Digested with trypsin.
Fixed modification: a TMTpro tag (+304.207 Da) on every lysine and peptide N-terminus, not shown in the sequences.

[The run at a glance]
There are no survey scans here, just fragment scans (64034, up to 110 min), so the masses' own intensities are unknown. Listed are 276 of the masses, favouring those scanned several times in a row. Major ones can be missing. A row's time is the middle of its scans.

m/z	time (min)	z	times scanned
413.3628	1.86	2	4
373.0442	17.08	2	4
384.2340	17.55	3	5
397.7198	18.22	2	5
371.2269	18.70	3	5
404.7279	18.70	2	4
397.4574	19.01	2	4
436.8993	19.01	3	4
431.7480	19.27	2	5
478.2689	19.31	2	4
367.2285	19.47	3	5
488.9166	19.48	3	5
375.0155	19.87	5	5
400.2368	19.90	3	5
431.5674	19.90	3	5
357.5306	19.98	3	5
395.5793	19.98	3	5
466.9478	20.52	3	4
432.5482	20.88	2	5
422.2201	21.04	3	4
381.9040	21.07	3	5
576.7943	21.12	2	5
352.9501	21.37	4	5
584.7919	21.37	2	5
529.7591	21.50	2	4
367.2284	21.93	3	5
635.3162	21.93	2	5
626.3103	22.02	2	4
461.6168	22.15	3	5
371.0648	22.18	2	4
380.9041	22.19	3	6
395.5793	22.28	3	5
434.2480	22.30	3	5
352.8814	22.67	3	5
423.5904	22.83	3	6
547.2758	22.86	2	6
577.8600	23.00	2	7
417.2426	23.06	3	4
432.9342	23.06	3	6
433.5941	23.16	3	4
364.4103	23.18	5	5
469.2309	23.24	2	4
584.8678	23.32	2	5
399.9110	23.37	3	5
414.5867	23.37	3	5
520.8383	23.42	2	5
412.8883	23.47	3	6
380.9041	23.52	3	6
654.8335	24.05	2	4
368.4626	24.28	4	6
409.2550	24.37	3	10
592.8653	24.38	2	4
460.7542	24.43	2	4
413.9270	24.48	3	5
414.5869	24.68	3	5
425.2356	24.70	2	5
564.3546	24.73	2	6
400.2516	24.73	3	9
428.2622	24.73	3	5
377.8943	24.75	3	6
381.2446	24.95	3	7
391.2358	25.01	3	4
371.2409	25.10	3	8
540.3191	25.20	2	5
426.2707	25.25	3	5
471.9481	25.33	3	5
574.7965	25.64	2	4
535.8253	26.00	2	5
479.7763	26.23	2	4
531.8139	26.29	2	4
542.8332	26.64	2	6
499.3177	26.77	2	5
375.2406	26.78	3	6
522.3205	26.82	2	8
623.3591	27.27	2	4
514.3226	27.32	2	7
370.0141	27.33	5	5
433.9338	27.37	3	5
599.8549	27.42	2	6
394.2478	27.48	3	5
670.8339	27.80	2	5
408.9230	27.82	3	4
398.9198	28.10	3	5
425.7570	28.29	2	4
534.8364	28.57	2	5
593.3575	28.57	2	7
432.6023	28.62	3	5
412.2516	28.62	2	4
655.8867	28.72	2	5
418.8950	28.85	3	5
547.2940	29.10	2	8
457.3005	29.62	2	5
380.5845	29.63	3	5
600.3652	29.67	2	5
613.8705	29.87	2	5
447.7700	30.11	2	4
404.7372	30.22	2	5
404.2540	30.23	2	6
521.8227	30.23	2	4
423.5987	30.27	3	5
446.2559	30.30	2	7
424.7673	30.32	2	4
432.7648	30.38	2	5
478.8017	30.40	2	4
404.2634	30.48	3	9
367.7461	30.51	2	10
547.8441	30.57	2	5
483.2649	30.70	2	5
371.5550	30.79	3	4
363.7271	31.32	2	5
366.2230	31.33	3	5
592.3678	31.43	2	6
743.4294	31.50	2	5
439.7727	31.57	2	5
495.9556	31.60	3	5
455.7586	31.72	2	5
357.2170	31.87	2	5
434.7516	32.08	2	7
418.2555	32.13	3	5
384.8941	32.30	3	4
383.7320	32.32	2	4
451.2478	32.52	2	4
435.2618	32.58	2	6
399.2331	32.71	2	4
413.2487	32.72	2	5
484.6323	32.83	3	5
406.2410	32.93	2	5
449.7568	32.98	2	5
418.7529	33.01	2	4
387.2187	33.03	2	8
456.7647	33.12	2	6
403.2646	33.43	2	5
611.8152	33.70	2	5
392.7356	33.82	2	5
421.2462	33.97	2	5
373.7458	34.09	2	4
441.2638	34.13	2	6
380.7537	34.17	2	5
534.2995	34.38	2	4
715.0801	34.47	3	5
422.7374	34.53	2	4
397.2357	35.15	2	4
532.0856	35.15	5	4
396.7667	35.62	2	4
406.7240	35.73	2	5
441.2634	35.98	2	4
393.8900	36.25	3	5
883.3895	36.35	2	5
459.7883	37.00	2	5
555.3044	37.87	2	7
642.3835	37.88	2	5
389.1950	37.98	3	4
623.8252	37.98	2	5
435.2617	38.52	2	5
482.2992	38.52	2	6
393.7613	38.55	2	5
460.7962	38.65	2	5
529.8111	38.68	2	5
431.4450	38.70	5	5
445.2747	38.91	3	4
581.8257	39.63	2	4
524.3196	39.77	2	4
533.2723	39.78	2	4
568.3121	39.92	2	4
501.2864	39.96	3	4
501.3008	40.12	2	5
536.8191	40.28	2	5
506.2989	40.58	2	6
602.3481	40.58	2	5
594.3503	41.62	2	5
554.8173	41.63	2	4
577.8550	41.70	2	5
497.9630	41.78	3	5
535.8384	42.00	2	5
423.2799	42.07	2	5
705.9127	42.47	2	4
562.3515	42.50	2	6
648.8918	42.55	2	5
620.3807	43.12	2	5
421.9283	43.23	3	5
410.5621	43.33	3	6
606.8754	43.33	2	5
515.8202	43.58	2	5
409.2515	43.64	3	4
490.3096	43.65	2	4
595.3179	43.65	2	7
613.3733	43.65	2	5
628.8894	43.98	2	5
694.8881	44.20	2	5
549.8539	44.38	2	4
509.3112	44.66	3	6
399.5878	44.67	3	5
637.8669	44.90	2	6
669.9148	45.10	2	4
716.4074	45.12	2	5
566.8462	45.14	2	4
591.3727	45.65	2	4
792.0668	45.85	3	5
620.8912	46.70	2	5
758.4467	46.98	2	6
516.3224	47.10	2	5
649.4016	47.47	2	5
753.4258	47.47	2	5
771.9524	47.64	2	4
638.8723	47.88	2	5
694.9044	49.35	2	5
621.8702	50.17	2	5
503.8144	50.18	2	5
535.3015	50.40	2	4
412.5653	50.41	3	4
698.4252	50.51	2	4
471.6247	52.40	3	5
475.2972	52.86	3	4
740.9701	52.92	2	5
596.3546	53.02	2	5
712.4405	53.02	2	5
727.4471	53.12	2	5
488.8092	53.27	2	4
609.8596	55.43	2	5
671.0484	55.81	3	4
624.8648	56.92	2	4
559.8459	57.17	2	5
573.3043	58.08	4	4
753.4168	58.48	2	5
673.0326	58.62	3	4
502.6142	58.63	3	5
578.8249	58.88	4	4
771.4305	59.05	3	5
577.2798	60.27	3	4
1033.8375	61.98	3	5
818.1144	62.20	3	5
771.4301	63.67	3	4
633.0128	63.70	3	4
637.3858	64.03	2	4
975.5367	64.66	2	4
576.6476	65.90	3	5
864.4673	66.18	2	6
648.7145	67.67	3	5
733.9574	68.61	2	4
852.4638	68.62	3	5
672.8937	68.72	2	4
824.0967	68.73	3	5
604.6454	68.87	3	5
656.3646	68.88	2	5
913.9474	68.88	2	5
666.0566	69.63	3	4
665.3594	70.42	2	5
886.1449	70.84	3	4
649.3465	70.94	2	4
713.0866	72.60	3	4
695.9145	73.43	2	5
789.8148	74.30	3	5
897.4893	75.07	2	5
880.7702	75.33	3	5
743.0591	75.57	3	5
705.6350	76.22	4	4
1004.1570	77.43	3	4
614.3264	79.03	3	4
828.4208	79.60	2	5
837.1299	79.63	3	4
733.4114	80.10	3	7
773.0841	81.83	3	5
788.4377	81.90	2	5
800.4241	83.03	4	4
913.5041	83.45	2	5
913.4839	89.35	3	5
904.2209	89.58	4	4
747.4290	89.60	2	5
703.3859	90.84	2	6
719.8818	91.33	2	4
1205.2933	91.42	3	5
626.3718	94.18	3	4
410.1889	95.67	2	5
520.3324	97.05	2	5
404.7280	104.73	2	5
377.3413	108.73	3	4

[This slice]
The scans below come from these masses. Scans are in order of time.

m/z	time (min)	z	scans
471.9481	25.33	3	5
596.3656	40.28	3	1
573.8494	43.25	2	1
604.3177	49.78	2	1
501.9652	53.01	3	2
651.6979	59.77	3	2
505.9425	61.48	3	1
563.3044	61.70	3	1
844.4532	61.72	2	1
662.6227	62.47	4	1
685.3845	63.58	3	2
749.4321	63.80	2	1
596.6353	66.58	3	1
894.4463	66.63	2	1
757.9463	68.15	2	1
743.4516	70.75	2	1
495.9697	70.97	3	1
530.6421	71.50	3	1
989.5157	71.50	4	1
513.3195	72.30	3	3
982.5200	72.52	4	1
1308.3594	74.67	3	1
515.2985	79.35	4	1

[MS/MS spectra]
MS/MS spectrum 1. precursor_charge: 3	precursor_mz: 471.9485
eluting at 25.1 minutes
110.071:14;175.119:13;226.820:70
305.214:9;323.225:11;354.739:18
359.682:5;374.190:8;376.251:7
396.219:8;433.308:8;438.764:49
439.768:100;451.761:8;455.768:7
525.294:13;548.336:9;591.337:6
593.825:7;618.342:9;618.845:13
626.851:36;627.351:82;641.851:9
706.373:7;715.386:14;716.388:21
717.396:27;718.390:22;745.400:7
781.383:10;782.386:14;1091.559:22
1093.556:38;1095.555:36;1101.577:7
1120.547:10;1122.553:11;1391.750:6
Annotation:
* 175.119 = y1
* 305.214 = whole tag
* 354.739 = y3 2+
* 376.251 = b1
* 455.768 = y5 2+
* 591.337 = b3
* 706.373 = b4
Proposed sequence: AQSDKTR
How sure: 0.90

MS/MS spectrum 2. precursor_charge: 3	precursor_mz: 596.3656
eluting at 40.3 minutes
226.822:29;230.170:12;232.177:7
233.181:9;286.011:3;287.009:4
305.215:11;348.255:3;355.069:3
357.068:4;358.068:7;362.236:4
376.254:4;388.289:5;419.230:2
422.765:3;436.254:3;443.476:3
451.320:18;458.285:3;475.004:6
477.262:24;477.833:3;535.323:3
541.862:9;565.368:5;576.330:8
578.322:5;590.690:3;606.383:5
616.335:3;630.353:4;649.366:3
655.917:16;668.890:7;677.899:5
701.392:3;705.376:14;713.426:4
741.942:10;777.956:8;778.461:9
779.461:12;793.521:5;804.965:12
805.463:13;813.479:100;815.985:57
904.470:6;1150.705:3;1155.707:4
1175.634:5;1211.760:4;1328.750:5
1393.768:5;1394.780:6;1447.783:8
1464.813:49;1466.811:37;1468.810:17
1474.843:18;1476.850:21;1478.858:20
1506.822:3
Annotation:
* 305.215 = whole tag
* 362.236 = b1
* 451.320 = y1
* 477.262 = b2
* 477.833 = y3 2+
* 541.862 = y4 2+
* 576.330 = b3
* 590.690 = prec-NH3 3+
* 606.383 = y5 2+
* 655.917 = y6 2+
* 668.890 = b7 2+
* 705.376 = b4
* 713.426 = y7 2+
* 904.470 = b6
* 1211.760 = y5
Proposed sequence: GDVEQAKK
How sure: 0.99

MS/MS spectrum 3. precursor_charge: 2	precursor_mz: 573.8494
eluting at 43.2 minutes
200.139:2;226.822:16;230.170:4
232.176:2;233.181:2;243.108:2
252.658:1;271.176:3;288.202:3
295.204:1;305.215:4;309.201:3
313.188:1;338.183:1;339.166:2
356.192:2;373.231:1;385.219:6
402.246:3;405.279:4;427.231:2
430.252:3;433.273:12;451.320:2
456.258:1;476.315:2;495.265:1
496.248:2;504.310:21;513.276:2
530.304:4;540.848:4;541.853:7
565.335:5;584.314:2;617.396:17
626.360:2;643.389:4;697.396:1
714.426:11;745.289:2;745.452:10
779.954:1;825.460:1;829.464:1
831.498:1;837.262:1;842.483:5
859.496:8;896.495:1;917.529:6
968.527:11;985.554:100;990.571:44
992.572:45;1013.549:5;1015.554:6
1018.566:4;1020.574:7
Annotation:
* 271.176 = y2-NH3
* 288.202 = y2
* 305.215 = whole tag
* 313.188 = int(AIQ)
* 356.192 = int(IQN)
* 385.219 = y3-NH3
* 402.246 = y3
* 405.279 = a1
* 427.231 = int(AIQN)
* 433.273 = b1
* 476.315 = a2
* 504.310 = b2
* 513.276 = y4-NH3
* 530.304 = y4
* 565.335 = prec-NH3 2+
* 617.396 = b3
* 626.360 = y5-NH3
* 643.389 = y5
* 697.396 = y6-NH3
* 714.426 = y6
* 745.452 = b4
* 831.498 = a5
* 859.496 = b5
Proposed sequence: QAIQNLR
How sure: 0.99

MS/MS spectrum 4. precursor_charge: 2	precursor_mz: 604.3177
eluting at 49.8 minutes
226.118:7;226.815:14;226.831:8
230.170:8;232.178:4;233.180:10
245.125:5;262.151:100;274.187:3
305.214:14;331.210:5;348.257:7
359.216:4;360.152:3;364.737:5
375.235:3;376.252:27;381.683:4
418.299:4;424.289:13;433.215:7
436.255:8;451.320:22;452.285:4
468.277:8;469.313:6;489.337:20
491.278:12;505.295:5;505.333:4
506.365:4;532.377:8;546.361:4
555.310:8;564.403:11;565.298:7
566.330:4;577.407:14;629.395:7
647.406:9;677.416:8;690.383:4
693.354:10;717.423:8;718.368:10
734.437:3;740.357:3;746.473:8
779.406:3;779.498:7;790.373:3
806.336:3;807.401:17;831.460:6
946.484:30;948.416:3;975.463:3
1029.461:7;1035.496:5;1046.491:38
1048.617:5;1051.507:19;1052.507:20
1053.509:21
Annotation:
* 245.125 = y2-NH3
* 262.151 = y2
* 305.214 = whole tag
* 360.152 = y3-NH3
* 468.277 = b1
* 555.310 = b2
* 690.383 = a3
* 718.368 = b3
* 740.357 = y6
* 831.460 = b4
* 946.484 = b5
Proposed sequence: YSYLDSR
How sure: 0.45

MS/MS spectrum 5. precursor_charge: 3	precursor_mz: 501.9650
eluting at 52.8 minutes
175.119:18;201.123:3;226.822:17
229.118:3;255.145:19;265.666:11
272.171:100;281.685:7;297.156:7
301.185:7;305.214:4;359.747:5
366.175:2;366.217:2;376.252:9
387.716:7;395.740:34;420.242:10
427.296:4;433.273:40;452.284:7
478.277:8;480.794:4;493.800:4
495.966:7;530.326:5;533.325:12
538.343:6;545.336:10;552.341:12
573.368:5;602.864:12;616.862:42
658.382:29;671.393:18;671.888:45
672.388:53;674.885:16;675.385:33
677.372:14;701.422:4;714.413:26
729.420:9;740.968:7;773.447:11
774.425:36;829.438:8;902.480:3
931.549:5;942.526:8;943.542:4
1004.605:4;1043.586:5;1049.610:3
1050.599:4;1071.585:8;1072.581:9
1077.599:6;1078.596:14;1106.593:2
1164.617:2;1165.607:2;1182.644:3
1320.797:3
Annotation:
* 175.119 = y1
* 255.145 = y2-NH3
* 272.171 = y2
* 281.685 = b2 2+
* 305.214 = whole tag
* 395.740 = b4 2+
* 452.284 = b5 2+
* 493.800 = b6-H2O 2+
* 495.966 = prec-H2O 3+
* 545.336 = b2-NH3
* 552.341 = b7 2+
* 616.862 = b8 2+
* 714.413 = y6
* 773.447 = b4-NH3
* 829.438 = y7
* 942.526 = y8
* 1004.605 = b6
Proposed sequence: TRIDLTVEPR
How sure: 0.99

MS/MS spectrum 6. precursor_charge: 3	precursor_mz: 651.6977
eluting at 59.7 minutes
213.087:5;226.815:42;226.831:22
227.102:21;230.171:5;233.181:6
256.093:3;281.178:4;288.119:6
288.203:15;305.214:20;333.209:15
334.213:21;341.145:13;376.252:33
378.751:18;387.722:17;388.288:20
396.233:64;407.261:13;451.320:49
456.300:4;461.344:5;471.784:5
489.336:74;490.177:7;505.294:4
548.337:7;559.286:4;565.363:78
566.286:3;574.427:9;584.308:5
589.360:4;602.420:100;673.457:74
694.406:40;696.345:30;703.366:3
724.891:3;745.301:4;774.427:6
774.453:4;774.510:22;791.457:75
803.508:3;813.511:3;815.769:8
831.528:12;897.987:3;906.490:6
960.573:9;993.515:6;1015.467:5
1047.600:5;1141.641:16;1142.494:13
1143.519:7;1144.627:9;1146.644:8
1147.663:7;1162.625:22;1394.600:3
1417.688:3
Annotation:
* 213.087 = int(DP)
* 227.102 = int(PE)
* 288.119 = int(TGE)
* 305.214 = whole tag
* 341.145 = int(PEN)
* 376.252 = b1
* 387.722 = y4-NH3 2+
* 396.233 = y4 2+
* 451.320 = y1
* 461.344 = a2
* 489.336 = b2
* 548.337 = y2-NH3
* 565.363 = y2
* 574.427 = a3
* 602.420 = b3
* 673.457 = b4
* 694.406 = y3
* 774.427 = y4-NH3
* 774.510 = b5
* 791.457 = y4
* 813.511 = b6-H2O
* 831.528 = b6
* 906.490 = y5
* 960.573 = b7
* 993.515 = y6
* 1047.600 = b8
* 1144.627 = b9-H2O
* 1162.625 = b9
Proposed sequence: ALLATGESDPENK
How sure: 0.99

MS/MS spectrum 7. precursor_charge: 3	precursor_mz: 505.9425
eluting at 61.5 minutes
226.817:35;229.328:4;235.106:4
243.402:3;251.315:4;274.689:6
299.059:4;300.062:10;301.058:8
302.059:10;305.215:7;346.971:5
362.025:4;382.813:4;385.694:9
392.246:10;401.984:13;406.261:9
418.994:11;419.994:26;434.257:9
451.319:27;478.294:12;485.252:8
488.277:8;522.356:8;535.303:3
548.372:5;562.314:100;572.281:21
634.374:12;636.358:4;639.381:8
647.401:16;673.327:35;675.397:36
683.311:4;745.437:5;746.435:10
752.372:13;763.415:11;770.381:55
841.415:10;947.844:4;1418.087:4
Annotation:
* 235.106 = int(SF)
* 305.215 = whole tag
* 385.694 = y6 2+
* 406.261 = a1
* 434.257 = b1
* 485.252 = y3
* 562.314 = b3
* 572.281 = y4
* 647.401 = a4
* 673.327 = y5
* 675.397 = b4
* 746.435 = b5
* 752.372 = y6-H2O
* 770.381 = y6
* 841.415 = y7
Proposed sequence: EAGIAPTSFYR
How sure: 0.99

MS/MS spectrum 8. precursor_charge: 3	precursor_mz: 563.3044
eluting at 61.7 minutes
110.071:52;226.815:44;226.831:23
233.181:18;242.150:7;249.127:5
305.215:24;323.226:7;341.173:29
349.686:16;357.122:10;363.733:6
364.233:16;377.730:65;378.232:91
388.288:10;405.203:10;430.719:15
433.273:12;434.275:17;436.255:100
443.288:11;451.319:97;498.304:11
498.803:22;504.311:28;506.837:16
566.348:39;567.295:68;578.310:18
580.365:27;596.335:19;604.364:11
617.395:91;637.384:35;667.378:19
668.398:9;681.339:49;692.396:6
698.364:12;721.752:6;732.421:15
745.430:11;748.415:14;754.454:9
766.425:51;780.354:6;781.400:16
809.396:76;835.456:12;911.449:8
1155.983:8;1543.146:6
Annotation:
* 305.215 = whole tag
* 436.255 = b1
* 451.319 = y1
* 566.348 = y2
* 567.295 = b2
* 637.384 = y3
* 681.339 = b3
* 748.415 = y4-H2O
* 766.425 = y4
* 781.400 = a4
* 809.396 = b4
Proposed sequence: MMNQIEADK
How sure: 0.99

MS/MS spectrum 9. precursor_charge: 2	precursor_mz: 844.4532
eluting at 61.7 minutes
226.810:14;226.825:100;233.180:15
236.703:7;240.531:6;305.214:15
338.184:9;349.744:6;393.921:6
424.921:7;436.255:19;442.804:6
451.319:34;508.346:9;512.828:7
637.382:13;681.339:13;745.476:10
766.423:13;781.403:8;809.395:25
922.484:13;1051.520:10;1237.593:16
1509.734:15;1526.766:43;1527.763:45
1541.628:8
The same neutral mass as scan 8, at another charge and at about the same time. Recurring here: scan 8's b1, b3, b4, y1, y3 and y4.
Annotation:
* 305.214 = whole tag
* 436.255 = b1
* 451.319 = y1
* 637.382 = y3
* 681.339 = b3
* 766.423 = y4
* 781.403 = a4
* 809.395 = b4
* 922.484 = b5
* 1051.520 = b6
* 1237.593 = b8
Proposed sequence: MMNQIEADK
How sure: 0.99

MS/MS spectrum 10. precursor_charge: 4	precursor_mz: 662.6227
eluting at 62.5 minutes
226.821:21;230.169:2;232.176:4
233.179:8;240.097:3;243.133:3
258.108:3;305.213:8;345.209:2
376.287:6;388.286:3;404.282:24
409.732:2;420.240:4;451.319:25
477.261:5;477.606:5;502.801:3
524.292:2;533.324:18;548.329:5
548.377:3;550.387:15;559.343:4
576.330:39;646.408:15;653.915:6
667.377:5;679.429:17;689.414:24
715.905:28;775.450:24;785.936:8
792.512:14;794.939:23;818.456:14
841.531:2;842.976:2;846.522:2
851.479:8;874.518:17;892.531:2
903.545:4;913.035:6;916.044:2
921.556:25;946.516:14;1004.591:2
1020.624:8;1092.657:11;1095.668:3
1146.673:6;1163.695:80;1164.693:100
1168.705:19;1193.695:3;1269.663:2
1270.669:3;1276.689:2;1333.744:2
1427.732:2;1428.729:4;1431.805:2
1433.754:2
Annotation:
* 305.213 = whole tag
* 420.240 = b1
* 451.319 = y1
* 477.261 = b2
* 477.606 = y9 3+
* 502.801 = y5 2+
* 548.377 = y2
* 559.343 = y6 2+
* 576.330 = b3
* 667.377 = y8 2+
* 689.414 = b4
* 715.905 = y9 2+
* 785.936 = y11-H2O 2+
* 794.939 = y11 2+
* 818.456 = b5
* 841.531 = y4
* 842.976 = y12-NH3 2+
* 851.479 = y12 2+
* 946.516 = b6
* 1004.591 = y5
* 1333.744 = y8
Proposed sequence: DGVIEQIGTPSEIYHRPK
How sure: 0.99

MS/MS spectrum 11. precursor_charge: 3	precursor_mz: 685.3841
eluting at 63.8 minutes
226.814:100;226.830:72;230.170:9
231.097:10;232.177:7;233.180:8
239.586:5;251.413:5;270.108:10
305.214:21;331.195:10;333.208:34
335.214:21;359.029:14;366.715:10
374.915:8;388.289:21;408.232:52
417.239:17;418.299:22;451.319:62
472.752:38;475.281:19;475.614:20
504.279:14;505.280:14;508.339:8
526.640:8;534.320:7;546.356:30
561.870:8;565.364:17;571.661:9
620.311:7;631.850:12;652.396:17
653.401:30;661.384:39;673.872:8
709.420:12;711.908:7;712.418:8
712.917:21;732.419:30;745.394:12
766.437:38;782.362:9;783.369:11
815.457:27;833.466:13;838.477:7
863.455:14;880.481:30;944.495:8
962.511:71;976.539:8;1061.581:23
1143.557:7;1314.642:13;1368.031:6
Annotation:
* 305.214 = whole tag
* 418.299 = b1
* 451.319 = y1
* 546.356 = b2
* 565.364 = y2
* 652.396 = y3
* 661.384 = b3
* 709.420 = y4
* 732.419 = b4
* 766.437 = y5
* 815.457 = b5-H2O
* 833.466 = b5
* 863.455 = y6-NH3
* 880.481 = y6
* 944.495 = b6-H2O
* 962.511 = b6
* 976.539 = y7-NH3
* 1061.581 = b7
Proposed sequence: IQDATEVINGGSNK
How sure: 0.99

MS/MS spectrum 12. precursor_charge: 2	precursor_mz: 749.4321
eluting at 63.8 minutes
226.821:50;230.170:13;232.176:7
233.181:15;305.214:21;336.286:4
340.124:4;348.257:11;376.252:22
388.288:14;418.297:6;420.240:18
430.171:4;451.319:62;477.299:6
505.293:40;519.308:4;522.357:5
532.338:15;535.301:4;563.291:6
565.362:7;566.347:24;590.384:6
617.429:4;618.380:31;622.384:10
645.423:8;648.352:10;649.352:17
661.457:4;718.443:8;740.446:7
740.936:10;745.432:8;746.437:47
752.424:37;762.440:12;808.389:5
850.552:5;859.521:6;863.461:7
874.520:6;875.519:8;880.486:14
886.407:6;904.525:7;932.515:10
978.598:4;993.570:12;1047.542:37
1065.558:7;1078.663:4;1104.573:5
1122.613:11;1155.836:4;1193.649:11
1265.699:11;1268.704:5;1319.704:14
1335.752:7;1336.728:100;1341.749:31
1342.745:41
Annotation:
* 305.214 = whole tag
* 348.257 = a1
* 376.252 = b1
* 430.171 = int(QWD)
* 451.319 = y1
* 477.299 = a2
* 505.293 = b2
* 566.347 = y2
* 590.384 = a3
* 618.380 = b3
* 718.443 = a4
* 746.437 = b4
* 752.424 = y3
* 863.461 = y4-NH3
* 880.486 = y4
* 904.525 = a5
* 932.515 = b5
* 993.570 = y5
* 1047.542 = b6
* 1122.613 = y6
Proposed sequence: AELQWDK
How sure: 0.90
Not ruled out: AEIQWDK, 0.05

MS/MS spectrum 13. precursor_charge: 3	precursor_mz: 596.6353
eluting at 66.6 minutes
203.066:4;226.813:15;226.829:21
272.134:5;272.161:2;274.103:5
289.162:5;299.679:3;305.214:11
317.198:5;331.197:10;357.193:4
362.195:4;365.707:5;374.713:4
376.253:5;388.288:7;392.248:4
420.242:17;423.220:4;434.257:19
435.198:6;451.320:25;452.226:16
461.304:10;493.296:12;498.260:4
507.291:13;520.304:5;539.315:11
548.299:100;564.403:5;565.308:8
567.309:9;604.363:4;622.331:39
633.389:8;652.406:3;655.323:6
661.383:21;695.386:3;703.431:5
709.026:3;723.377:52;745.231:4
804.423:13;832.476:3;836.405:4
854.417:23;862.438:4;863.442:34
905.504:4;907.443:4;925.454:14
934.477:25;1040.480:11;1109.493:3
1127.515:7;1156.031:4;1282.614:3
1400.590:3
Annotation:
* 203.066 = int(SD)
* 272.134 = y2-NH3
* 272.161 = int(TGL)
* 274.103 = int(SDA)
* 289.162 = y2
* 305.214 = whole tag
* 362.195 = y6 2+
* 434.257 = b1
* 435.198 = y3-NH3
* 452.226 = y3
* 520.304 = a2
* 548.299 = b2
* 565.308 = y4
* 622.331 = y5
* 633.389 = a3
* 661.383 = b3
* 723.377 = y6
* 836.405 = y7-H2O
* 854.417 = y7
* 863.442 = b5
* 907.443 = y8-H2O
* 925.454 = y8
* 934.477 = b6
* 1040.480 = y9
* 1109.493 = y10-H2O
* 1127.515 = y10
Proposed sequence: ENISDAMTGLYNR
How sure: 0.99

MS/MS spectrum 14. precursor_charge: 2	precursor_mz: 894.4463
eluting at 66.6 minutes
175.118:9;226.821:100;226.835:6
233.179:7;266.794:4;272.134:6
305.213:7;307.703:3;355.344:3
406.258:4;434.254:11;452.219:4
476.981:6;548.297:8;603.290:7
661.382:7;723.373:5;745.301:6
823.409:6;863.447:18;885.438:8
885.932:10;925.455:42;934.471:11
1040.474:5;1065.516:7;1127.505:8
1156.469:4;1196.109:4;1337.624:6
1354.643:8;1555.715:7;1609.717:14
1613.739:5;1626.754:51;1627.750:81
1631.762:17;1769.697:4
Same neutral mass as scan 13, at another charge and at about the same time. Shared peaks include that scan's b3, b5, b6, y3, y6, y8, y9 and y10.
Annotation:
* 175.118 = y1
* 272.134 = y2-NH3
* 305.213 = whole tag
* 406.258 = a1
* 434.254 = b1
* 452.219 = y3
* 548.297 = b2
* 661.382 = b3
* 723.373 = y6
* 863.447 = b5
* 885.438 = prec-H2O 2+
* 885.932 = prec-NH3 2+
* 925.455 = y8
* 934.471 = b6
* 1040.474 = y9
* 1065.516 = b7
* 1127.505 = y10
* 1337.624 = y12-NH3
* 1354.643 = y12
Proposed sequence: ENISDAMTGLYNR
How sure: 0.99

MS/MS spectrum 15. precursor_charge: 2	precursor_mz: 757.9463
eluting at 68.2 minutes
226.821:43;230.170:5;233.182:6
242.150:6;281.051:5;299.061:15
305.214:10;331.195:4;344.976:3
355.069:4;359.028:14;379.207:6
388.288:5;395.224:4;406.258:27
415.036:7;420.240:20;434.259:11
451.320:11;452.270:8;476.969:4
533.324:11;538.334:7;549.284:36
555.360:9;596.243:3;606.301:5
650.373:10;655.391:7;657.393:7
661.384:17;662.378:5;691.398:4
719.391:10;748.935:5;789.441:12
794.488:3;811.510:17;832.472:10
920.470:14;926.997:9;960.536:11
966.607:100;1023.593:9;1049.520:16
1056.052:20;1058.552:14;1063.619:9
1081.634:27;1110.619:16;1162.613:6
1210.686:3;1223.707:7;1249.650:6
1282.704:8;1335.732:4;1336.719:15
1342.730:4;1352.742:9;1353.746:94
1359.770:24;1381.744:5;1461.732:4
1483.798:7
Annotation:
* 305.214 = whole tag
* 406.258 = a1
* 434.259 = b1
* 538.334 = y5-NH3
* 549.284 = b2
* 555.360 = y5
* 606.301 = b3
* 691.398 = a4
* 719.391 = b4
* 748.935 = prec-H2O 2+
* 832.472 = b5
* 960.536 = b6
* 966.607 = y9
* 1081.634 = y10
Proposed sequence: EN[Deamidated]GILQPIVAR
How sure: 0.99

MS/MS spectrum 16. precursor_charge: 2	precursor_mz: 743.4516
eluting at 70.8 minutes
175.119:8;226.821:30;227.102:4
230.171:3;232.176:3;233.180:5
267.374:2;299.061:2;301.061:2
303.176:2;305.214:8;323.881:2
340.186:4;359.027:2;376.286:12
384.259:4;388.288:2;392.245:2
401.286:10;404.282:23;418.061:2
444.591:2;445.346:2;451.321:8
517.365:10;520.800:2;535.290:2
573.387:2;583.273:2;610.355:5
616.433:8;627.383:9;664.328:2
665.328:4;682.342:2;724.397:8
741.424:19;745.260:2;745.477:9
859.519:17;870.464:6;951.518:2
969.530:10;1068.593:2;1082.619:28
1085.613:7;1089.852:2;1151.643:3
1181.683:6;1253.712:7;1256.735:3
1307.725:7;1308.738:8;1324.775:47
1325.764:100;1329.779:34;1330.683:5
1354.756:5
Annotation:
* 175.119 = y1
* 305.214 = whole tag
* 340.186 = int(PEL)
* 376.286 = a1
* 384.259 = y3-NH3
* 401.286 = y3
* 404.282 = b1
* 517.365 = b2
* 610.355 = y5-NH3
* 616.433 = b3
* 627.383 = y5
* 724.397 = y6-NH3
* 741.424 = y6
* 745.477 = b4
* 859.519 = b5
* 870.464 = y7
* 951.518 = y8-H2O
* 969.530 = y8
* 1068.593 = b7-NH3
* 1082.619 = y9
* 1085.613 = b7
Proposed sequence: VLVENPELIR
How sure: 0.99

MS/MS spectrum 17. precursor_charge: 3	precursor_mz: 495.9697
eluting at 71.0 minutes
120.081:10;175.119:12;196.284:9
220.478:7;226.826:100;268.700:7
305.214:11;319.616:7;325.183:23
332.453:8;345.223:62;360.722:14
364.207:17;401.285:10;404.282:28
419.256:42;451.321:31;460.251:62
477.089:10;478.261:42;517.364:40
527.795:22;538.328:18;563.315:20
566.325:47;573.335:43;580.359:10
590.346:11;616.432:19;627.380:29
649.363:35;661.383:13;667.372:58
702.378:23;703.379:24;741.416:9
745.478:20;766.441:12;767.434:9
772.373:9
The same neutral mass as scan 16, at another charge and at about the same time. Recurring here: scan 16's b1, b2, b3, b4, y1, y3, y5 and y6.
Annotation:
* 175.119 = y1
* 305.214 = whole tag
* 401.285 = y3
* 404.282 = b1
* 517.364 = b2
* 616.432 = b3
* 627.380 = y5
* 741.416 = y6
* 745.478 = b4
Proposed sequence: VLVENPELIR
How sure: 0.99

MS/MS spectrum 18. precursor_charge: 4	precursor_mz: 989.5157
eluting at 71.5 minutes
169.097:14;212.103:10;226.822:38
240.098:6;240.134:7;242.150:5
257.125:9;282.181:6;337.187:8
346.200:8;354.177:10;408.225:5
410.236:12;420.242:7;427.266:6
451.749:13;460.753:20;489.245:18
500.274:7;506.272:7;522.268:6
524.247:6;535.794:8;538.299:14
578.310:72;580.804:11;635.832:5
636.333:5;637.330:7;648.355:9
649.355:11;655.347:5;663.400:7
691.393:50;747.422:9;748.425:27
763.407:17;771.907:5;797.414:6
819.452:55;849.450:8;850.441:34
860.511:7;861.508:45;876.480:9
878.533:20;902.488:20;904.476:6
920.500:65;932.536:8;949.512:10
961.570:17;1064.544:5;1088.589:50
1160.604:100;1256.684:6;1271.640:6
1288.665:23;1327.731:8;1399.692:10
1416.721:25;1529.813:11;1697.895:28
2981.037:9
Annotation:
* 169.097 = int(PA)
* 212.103 = int(PN)
* 240.134 = int(APA)
* 242.150 = int(IQ)
* 257.125 = int(QQ)
* 282.181 = int(PAI)
* 337.187 = int(PAPA)
* 354.177 = int(QQP)
* 408.225 = int(PAPAA)
* 489.245 = y3-NH3
* 506.272 = y3
* 522.268 = int(PAPAAN)
* 538.299 = int(PAIQQ)
* 578.310 = b3
* 580.804 = y10 2+
* 635.832 = y11-H2O 2+
* 636.333 = y11-H2O 2+ 13C
* 663.400 = a4
* 691.393 = b4
* 763.407 = y6
* 819.452 = b5
* 849.450 = y15 2+
* 850.441 = y7
* 902.488 = b6-H2O
* 904.476 = y16-H2O 2+
* 920.500 = b6
* 949.512 = y8
* 1088.589 = b8
* 1160.604 = y10
* 1256.684 = b10
* 1271.640 = y11-NH3
* 1288.665 = y11
* 1399.692 = y12-NH3
* 1416.721 = y12
* 1529.813 = y13
* 1697.895 = y15
Proposed sequence: SADIQTPAPAANTSISATQQPAIQQPNVSGTVW[Dioxidation]IR
How sure: 0.40

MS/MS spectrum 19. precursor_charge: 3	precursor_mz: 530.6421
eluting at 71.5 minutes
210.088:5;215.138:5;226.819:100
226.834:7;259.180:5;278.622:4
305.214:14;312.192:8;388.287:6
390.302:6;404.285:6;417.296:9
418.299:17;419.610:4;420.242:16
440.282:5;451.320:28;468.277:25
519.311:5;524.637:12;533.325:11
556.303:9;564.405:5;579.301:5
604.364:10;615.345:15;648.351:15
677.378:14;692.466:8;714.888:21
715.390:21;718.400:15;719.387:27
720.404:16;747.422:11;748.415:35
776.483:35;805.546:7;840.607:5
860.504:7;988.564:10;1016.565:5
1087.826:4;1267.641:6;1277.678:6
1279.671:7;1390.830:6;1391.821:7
Annotation: -
Proposed sequence: no peptide assigned

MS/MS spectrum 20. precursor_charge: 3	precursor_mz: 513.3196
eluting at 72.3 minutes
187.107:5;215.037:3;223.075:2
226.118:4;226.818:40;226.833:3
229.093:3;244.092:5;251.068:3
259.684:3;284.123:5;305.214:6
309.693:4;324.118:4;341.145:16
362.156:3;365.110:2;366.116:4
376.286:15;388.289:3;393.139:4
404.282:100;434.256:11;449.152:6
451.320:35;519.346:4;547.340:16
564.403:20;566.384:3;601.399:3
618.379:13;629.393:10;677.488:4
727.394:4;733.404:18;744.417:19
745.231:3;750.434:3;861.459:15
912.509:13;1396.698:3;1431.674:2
Annotation:
* 305.214 = whole tag
* 434.256 = b1
* 451.320 = y1
* 519.346 = a2
* 547.340 = b2
* 564.403 = y2
* 618.379 = b3
* 677.488 = y3
* 733.404 = b4
* 861.459 = b5
Proposed sequence: EIADQLLK
How sure: 0.50
Not ruled out: EIADQILK, 0.50

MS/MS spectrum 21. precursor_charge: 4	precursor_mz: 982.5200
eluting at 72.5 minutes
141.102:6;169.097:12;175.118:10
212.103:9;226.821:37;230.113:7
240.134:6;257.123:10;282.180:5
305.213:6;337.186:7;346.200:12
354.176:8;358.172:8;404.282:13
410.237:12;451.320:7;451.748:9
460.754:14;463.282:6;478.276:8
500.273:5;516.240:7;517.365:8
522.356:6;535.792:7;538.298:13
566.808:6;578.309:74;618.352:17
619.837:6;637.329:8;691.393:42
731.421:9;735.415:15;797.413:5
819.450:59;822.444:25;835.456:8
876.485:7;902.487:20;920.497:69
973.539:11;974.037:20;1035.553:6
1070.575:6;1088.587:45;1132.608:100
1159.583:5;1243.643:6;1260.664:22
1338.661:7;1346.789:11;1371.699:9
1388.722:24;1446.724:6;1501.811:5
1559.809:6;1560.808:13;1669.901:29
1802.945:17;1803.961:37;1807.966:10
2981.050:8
Annotation:
* 141.102 = int(PA-CO)
* 169.097 = int(PA)
* 175.118 = y1
* 212.103 = int(PN)
* 230.113 = int(QT)
* 240.134 = int(APA)
* 257.123 = int(QQ)
* 282.180 = int(PAI)
* 305.213 = whole tag
* 337.186 = int(PAPA)
* 354.176 = int(QQP)
* 358.172 = int(TQQ)
* 410.237 = int(QPAI)
* 463.282 = b2
* 478.276 = y3
* 538.298 = int(PAIQQ)
* 566.808 = y10 2+
* 578.309 = b3
* 691.393 = b4
* 735.415 = y6
* 819.450 = b5
* 822.444 = y7
* 835.456 = y15 2+
* 902.487 = b6-H2O
* 920.497 = b6
* 1035.553 = y9
* 1070.575 = b8-H2O
* 1088.587 = b8
* 1132.608 = y10
* 1243.643 = y23 2+
* 1260.664 = y11
* 1371.699 = y26 2+
* 1388.722 = y12
* 1501.811 = y13
* 1669.901 = y15
Proposed sequence: SADIQTPAPAANTSISATQQPAIQQPNVSGTVW[Trp->Kynurenin]IR
How sure: 0.85

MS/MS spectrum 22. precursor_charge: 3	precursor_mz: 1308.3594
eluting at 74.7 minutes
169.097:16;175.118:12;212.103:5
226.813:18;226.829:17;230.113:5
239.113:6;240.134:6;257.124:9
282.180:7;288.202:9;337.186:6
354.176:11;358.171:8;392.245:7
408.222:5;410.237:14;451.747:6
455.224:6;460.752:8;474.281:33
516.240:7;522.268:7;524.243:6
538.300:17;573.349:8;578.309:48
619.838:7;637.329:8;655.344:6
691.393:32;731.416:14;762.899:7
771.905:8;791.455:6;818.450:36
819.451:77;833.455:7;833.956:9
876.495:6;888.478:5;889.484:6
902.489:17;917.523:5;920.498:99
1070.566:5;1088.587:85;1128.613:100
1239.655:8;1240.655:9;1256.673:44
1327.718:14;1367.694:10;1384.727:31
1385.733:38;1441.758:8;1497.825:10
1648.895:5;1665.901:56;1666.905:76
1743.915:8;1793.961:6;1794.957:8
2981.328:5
Against scan 21, this peptide measures about 3.99 Da lighter. Recurring here: scan 21's b3, b4, b5, b6, b8 and y1. Shifted by that mass: scan 21's y3 to 474.281, y6 to 731.416, y7 to 818.450, y10 to 1128.613, y12 to 1384.727.
Annotation:
* 169.097 = int(PA)
* 175.118 = y1
* 212.103 = int(PN)
* 230.113 = int(QT)
* 240.134 = int(APA)
* 257.124 = int(QQ)
* 282.180 = int(PAI)
* 288.202 = y2
* 337.186 = int(PAPA)
* 354.176 = int(QQP)
* 358.171 = int(TQQ)
* 392.245 = b1
* 408.222 = int(PAPAA)
* 410.237 = int(QPAI)
* 455.224 = int(TQQP)
* 474.281 = y3
* 522.268 = int(PAPAAN)
* 538.300 = int(PAIQQ)
* 573.349 = y4
* 578.309 = b3
* 619.838 = y11-H2O 2+
* 691.393 = b4
* 731.416 = y6
* 791.455 = a5
* 818.450 = y7
* 819.451 = b5
* 833.455 = y15 2+
* 833.956 = y15 2+ 13C
* 888.478 = y16-H2O 2+
* 902.489 = b6-H2O
* 917.523 = y8
* 920.498 = b6
* 1088.587 = b8
* 1128.613 = y10
* 1239.655 = b10-NH3
* 1240.655 = b10-NH3 13C
* 1256.673 = b10
* 1327.718 = b11
* 1367.694 = y12-NH3
* 1384.727 = y12
* 1385.733 = y12 13C
* 1441.758 = b12
* 1497.825 = y13
* 1665.901 = y15
* 1666.905 = y15 13C
* 1793.961 = y16
* 1794.957 = y16 13C
Proposed sequence: SADIQTPAPAANTSISATQQPAIQQPNVSGTVWIR
How sure: 0.99

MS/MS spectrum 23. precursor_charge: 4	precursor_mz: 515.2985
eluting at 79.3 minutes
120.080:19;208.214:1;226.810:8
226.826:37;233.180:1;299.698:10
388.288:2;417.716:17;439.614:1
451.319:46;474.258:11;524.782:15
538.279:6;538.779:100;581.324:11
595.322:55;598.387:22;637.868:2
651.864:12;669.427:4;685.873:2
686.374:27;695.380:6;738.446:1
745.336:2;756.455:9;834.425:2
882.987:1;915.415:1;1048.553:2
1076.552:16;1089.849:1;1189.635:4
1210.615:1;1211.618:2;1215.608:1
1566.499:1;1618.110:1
Annotation:
* 120.080 = imm(F)
* 299.698 = y2 2+
* 417.716 = b4 2+
* 451.319 = y1
* 474.258 = b5 2+
* 538.779 = b6 2+
* 595.322 = b7 2+
* 598.387 = y2
* 651.864 = b8 2+
* 669.427 = y3
* 686.374 = b9-H2O 2+
* 695.380 = b9 2+
* 738.446 = y4-H2O
* 756.455 = y4
* 834.425 = b4
* 1048.553 = a6
* 1076.552 = b6
* 1189.635 = b7
Proposed sequence: REEDLEIISAFK
How sure: 0.99

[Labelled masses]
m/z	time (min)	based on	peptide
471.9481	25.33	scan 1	AQSDKTR
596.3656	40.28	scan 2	GDVEQAKK
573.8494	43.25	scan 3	QAIQNLR
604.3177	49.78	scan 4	YSYLDSR (only a guess)
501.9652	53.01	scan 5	TRIDLTVEPR
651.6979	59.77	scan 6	ALLATGESDPENK
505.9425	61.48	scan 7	EAGIAPTSFYR
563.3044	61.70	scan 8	MMNQIEADK
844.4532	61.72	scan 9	MMNQIEADK
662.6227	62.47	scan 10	DGVIEQIGTPSEIYHRPK
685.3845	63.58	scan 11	IQDATEVINGGSNK
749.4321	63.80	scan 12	AELQWDK
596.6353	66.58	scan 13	ENISDAMTGLYNR
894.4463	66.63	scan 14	ENISDAMTGLYNR
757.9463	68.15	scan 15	EN[Deamidated]GILQPIVAR
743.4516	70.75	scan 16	VLVENPELIR
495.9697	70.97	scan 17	VLVENPELIR
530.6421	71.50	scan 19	not assigned
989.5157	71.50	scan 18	SADIQTPAPAANTSISATQQPAIQQPNVSGTVW[Dioxidation]IR (only a guess)
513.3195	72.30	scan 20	EIADQLLK (I or L uncertain)
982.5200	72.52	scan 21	SADIQTPAPAANTSISATQQPAIQQPNVSGTVW[Trp->Kynurenin]IR
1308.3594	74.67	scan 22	SADIQTPAPAANTSISATQQPAIQQPNVSGTVWIR
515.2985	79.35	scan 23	REEDLEIISAFK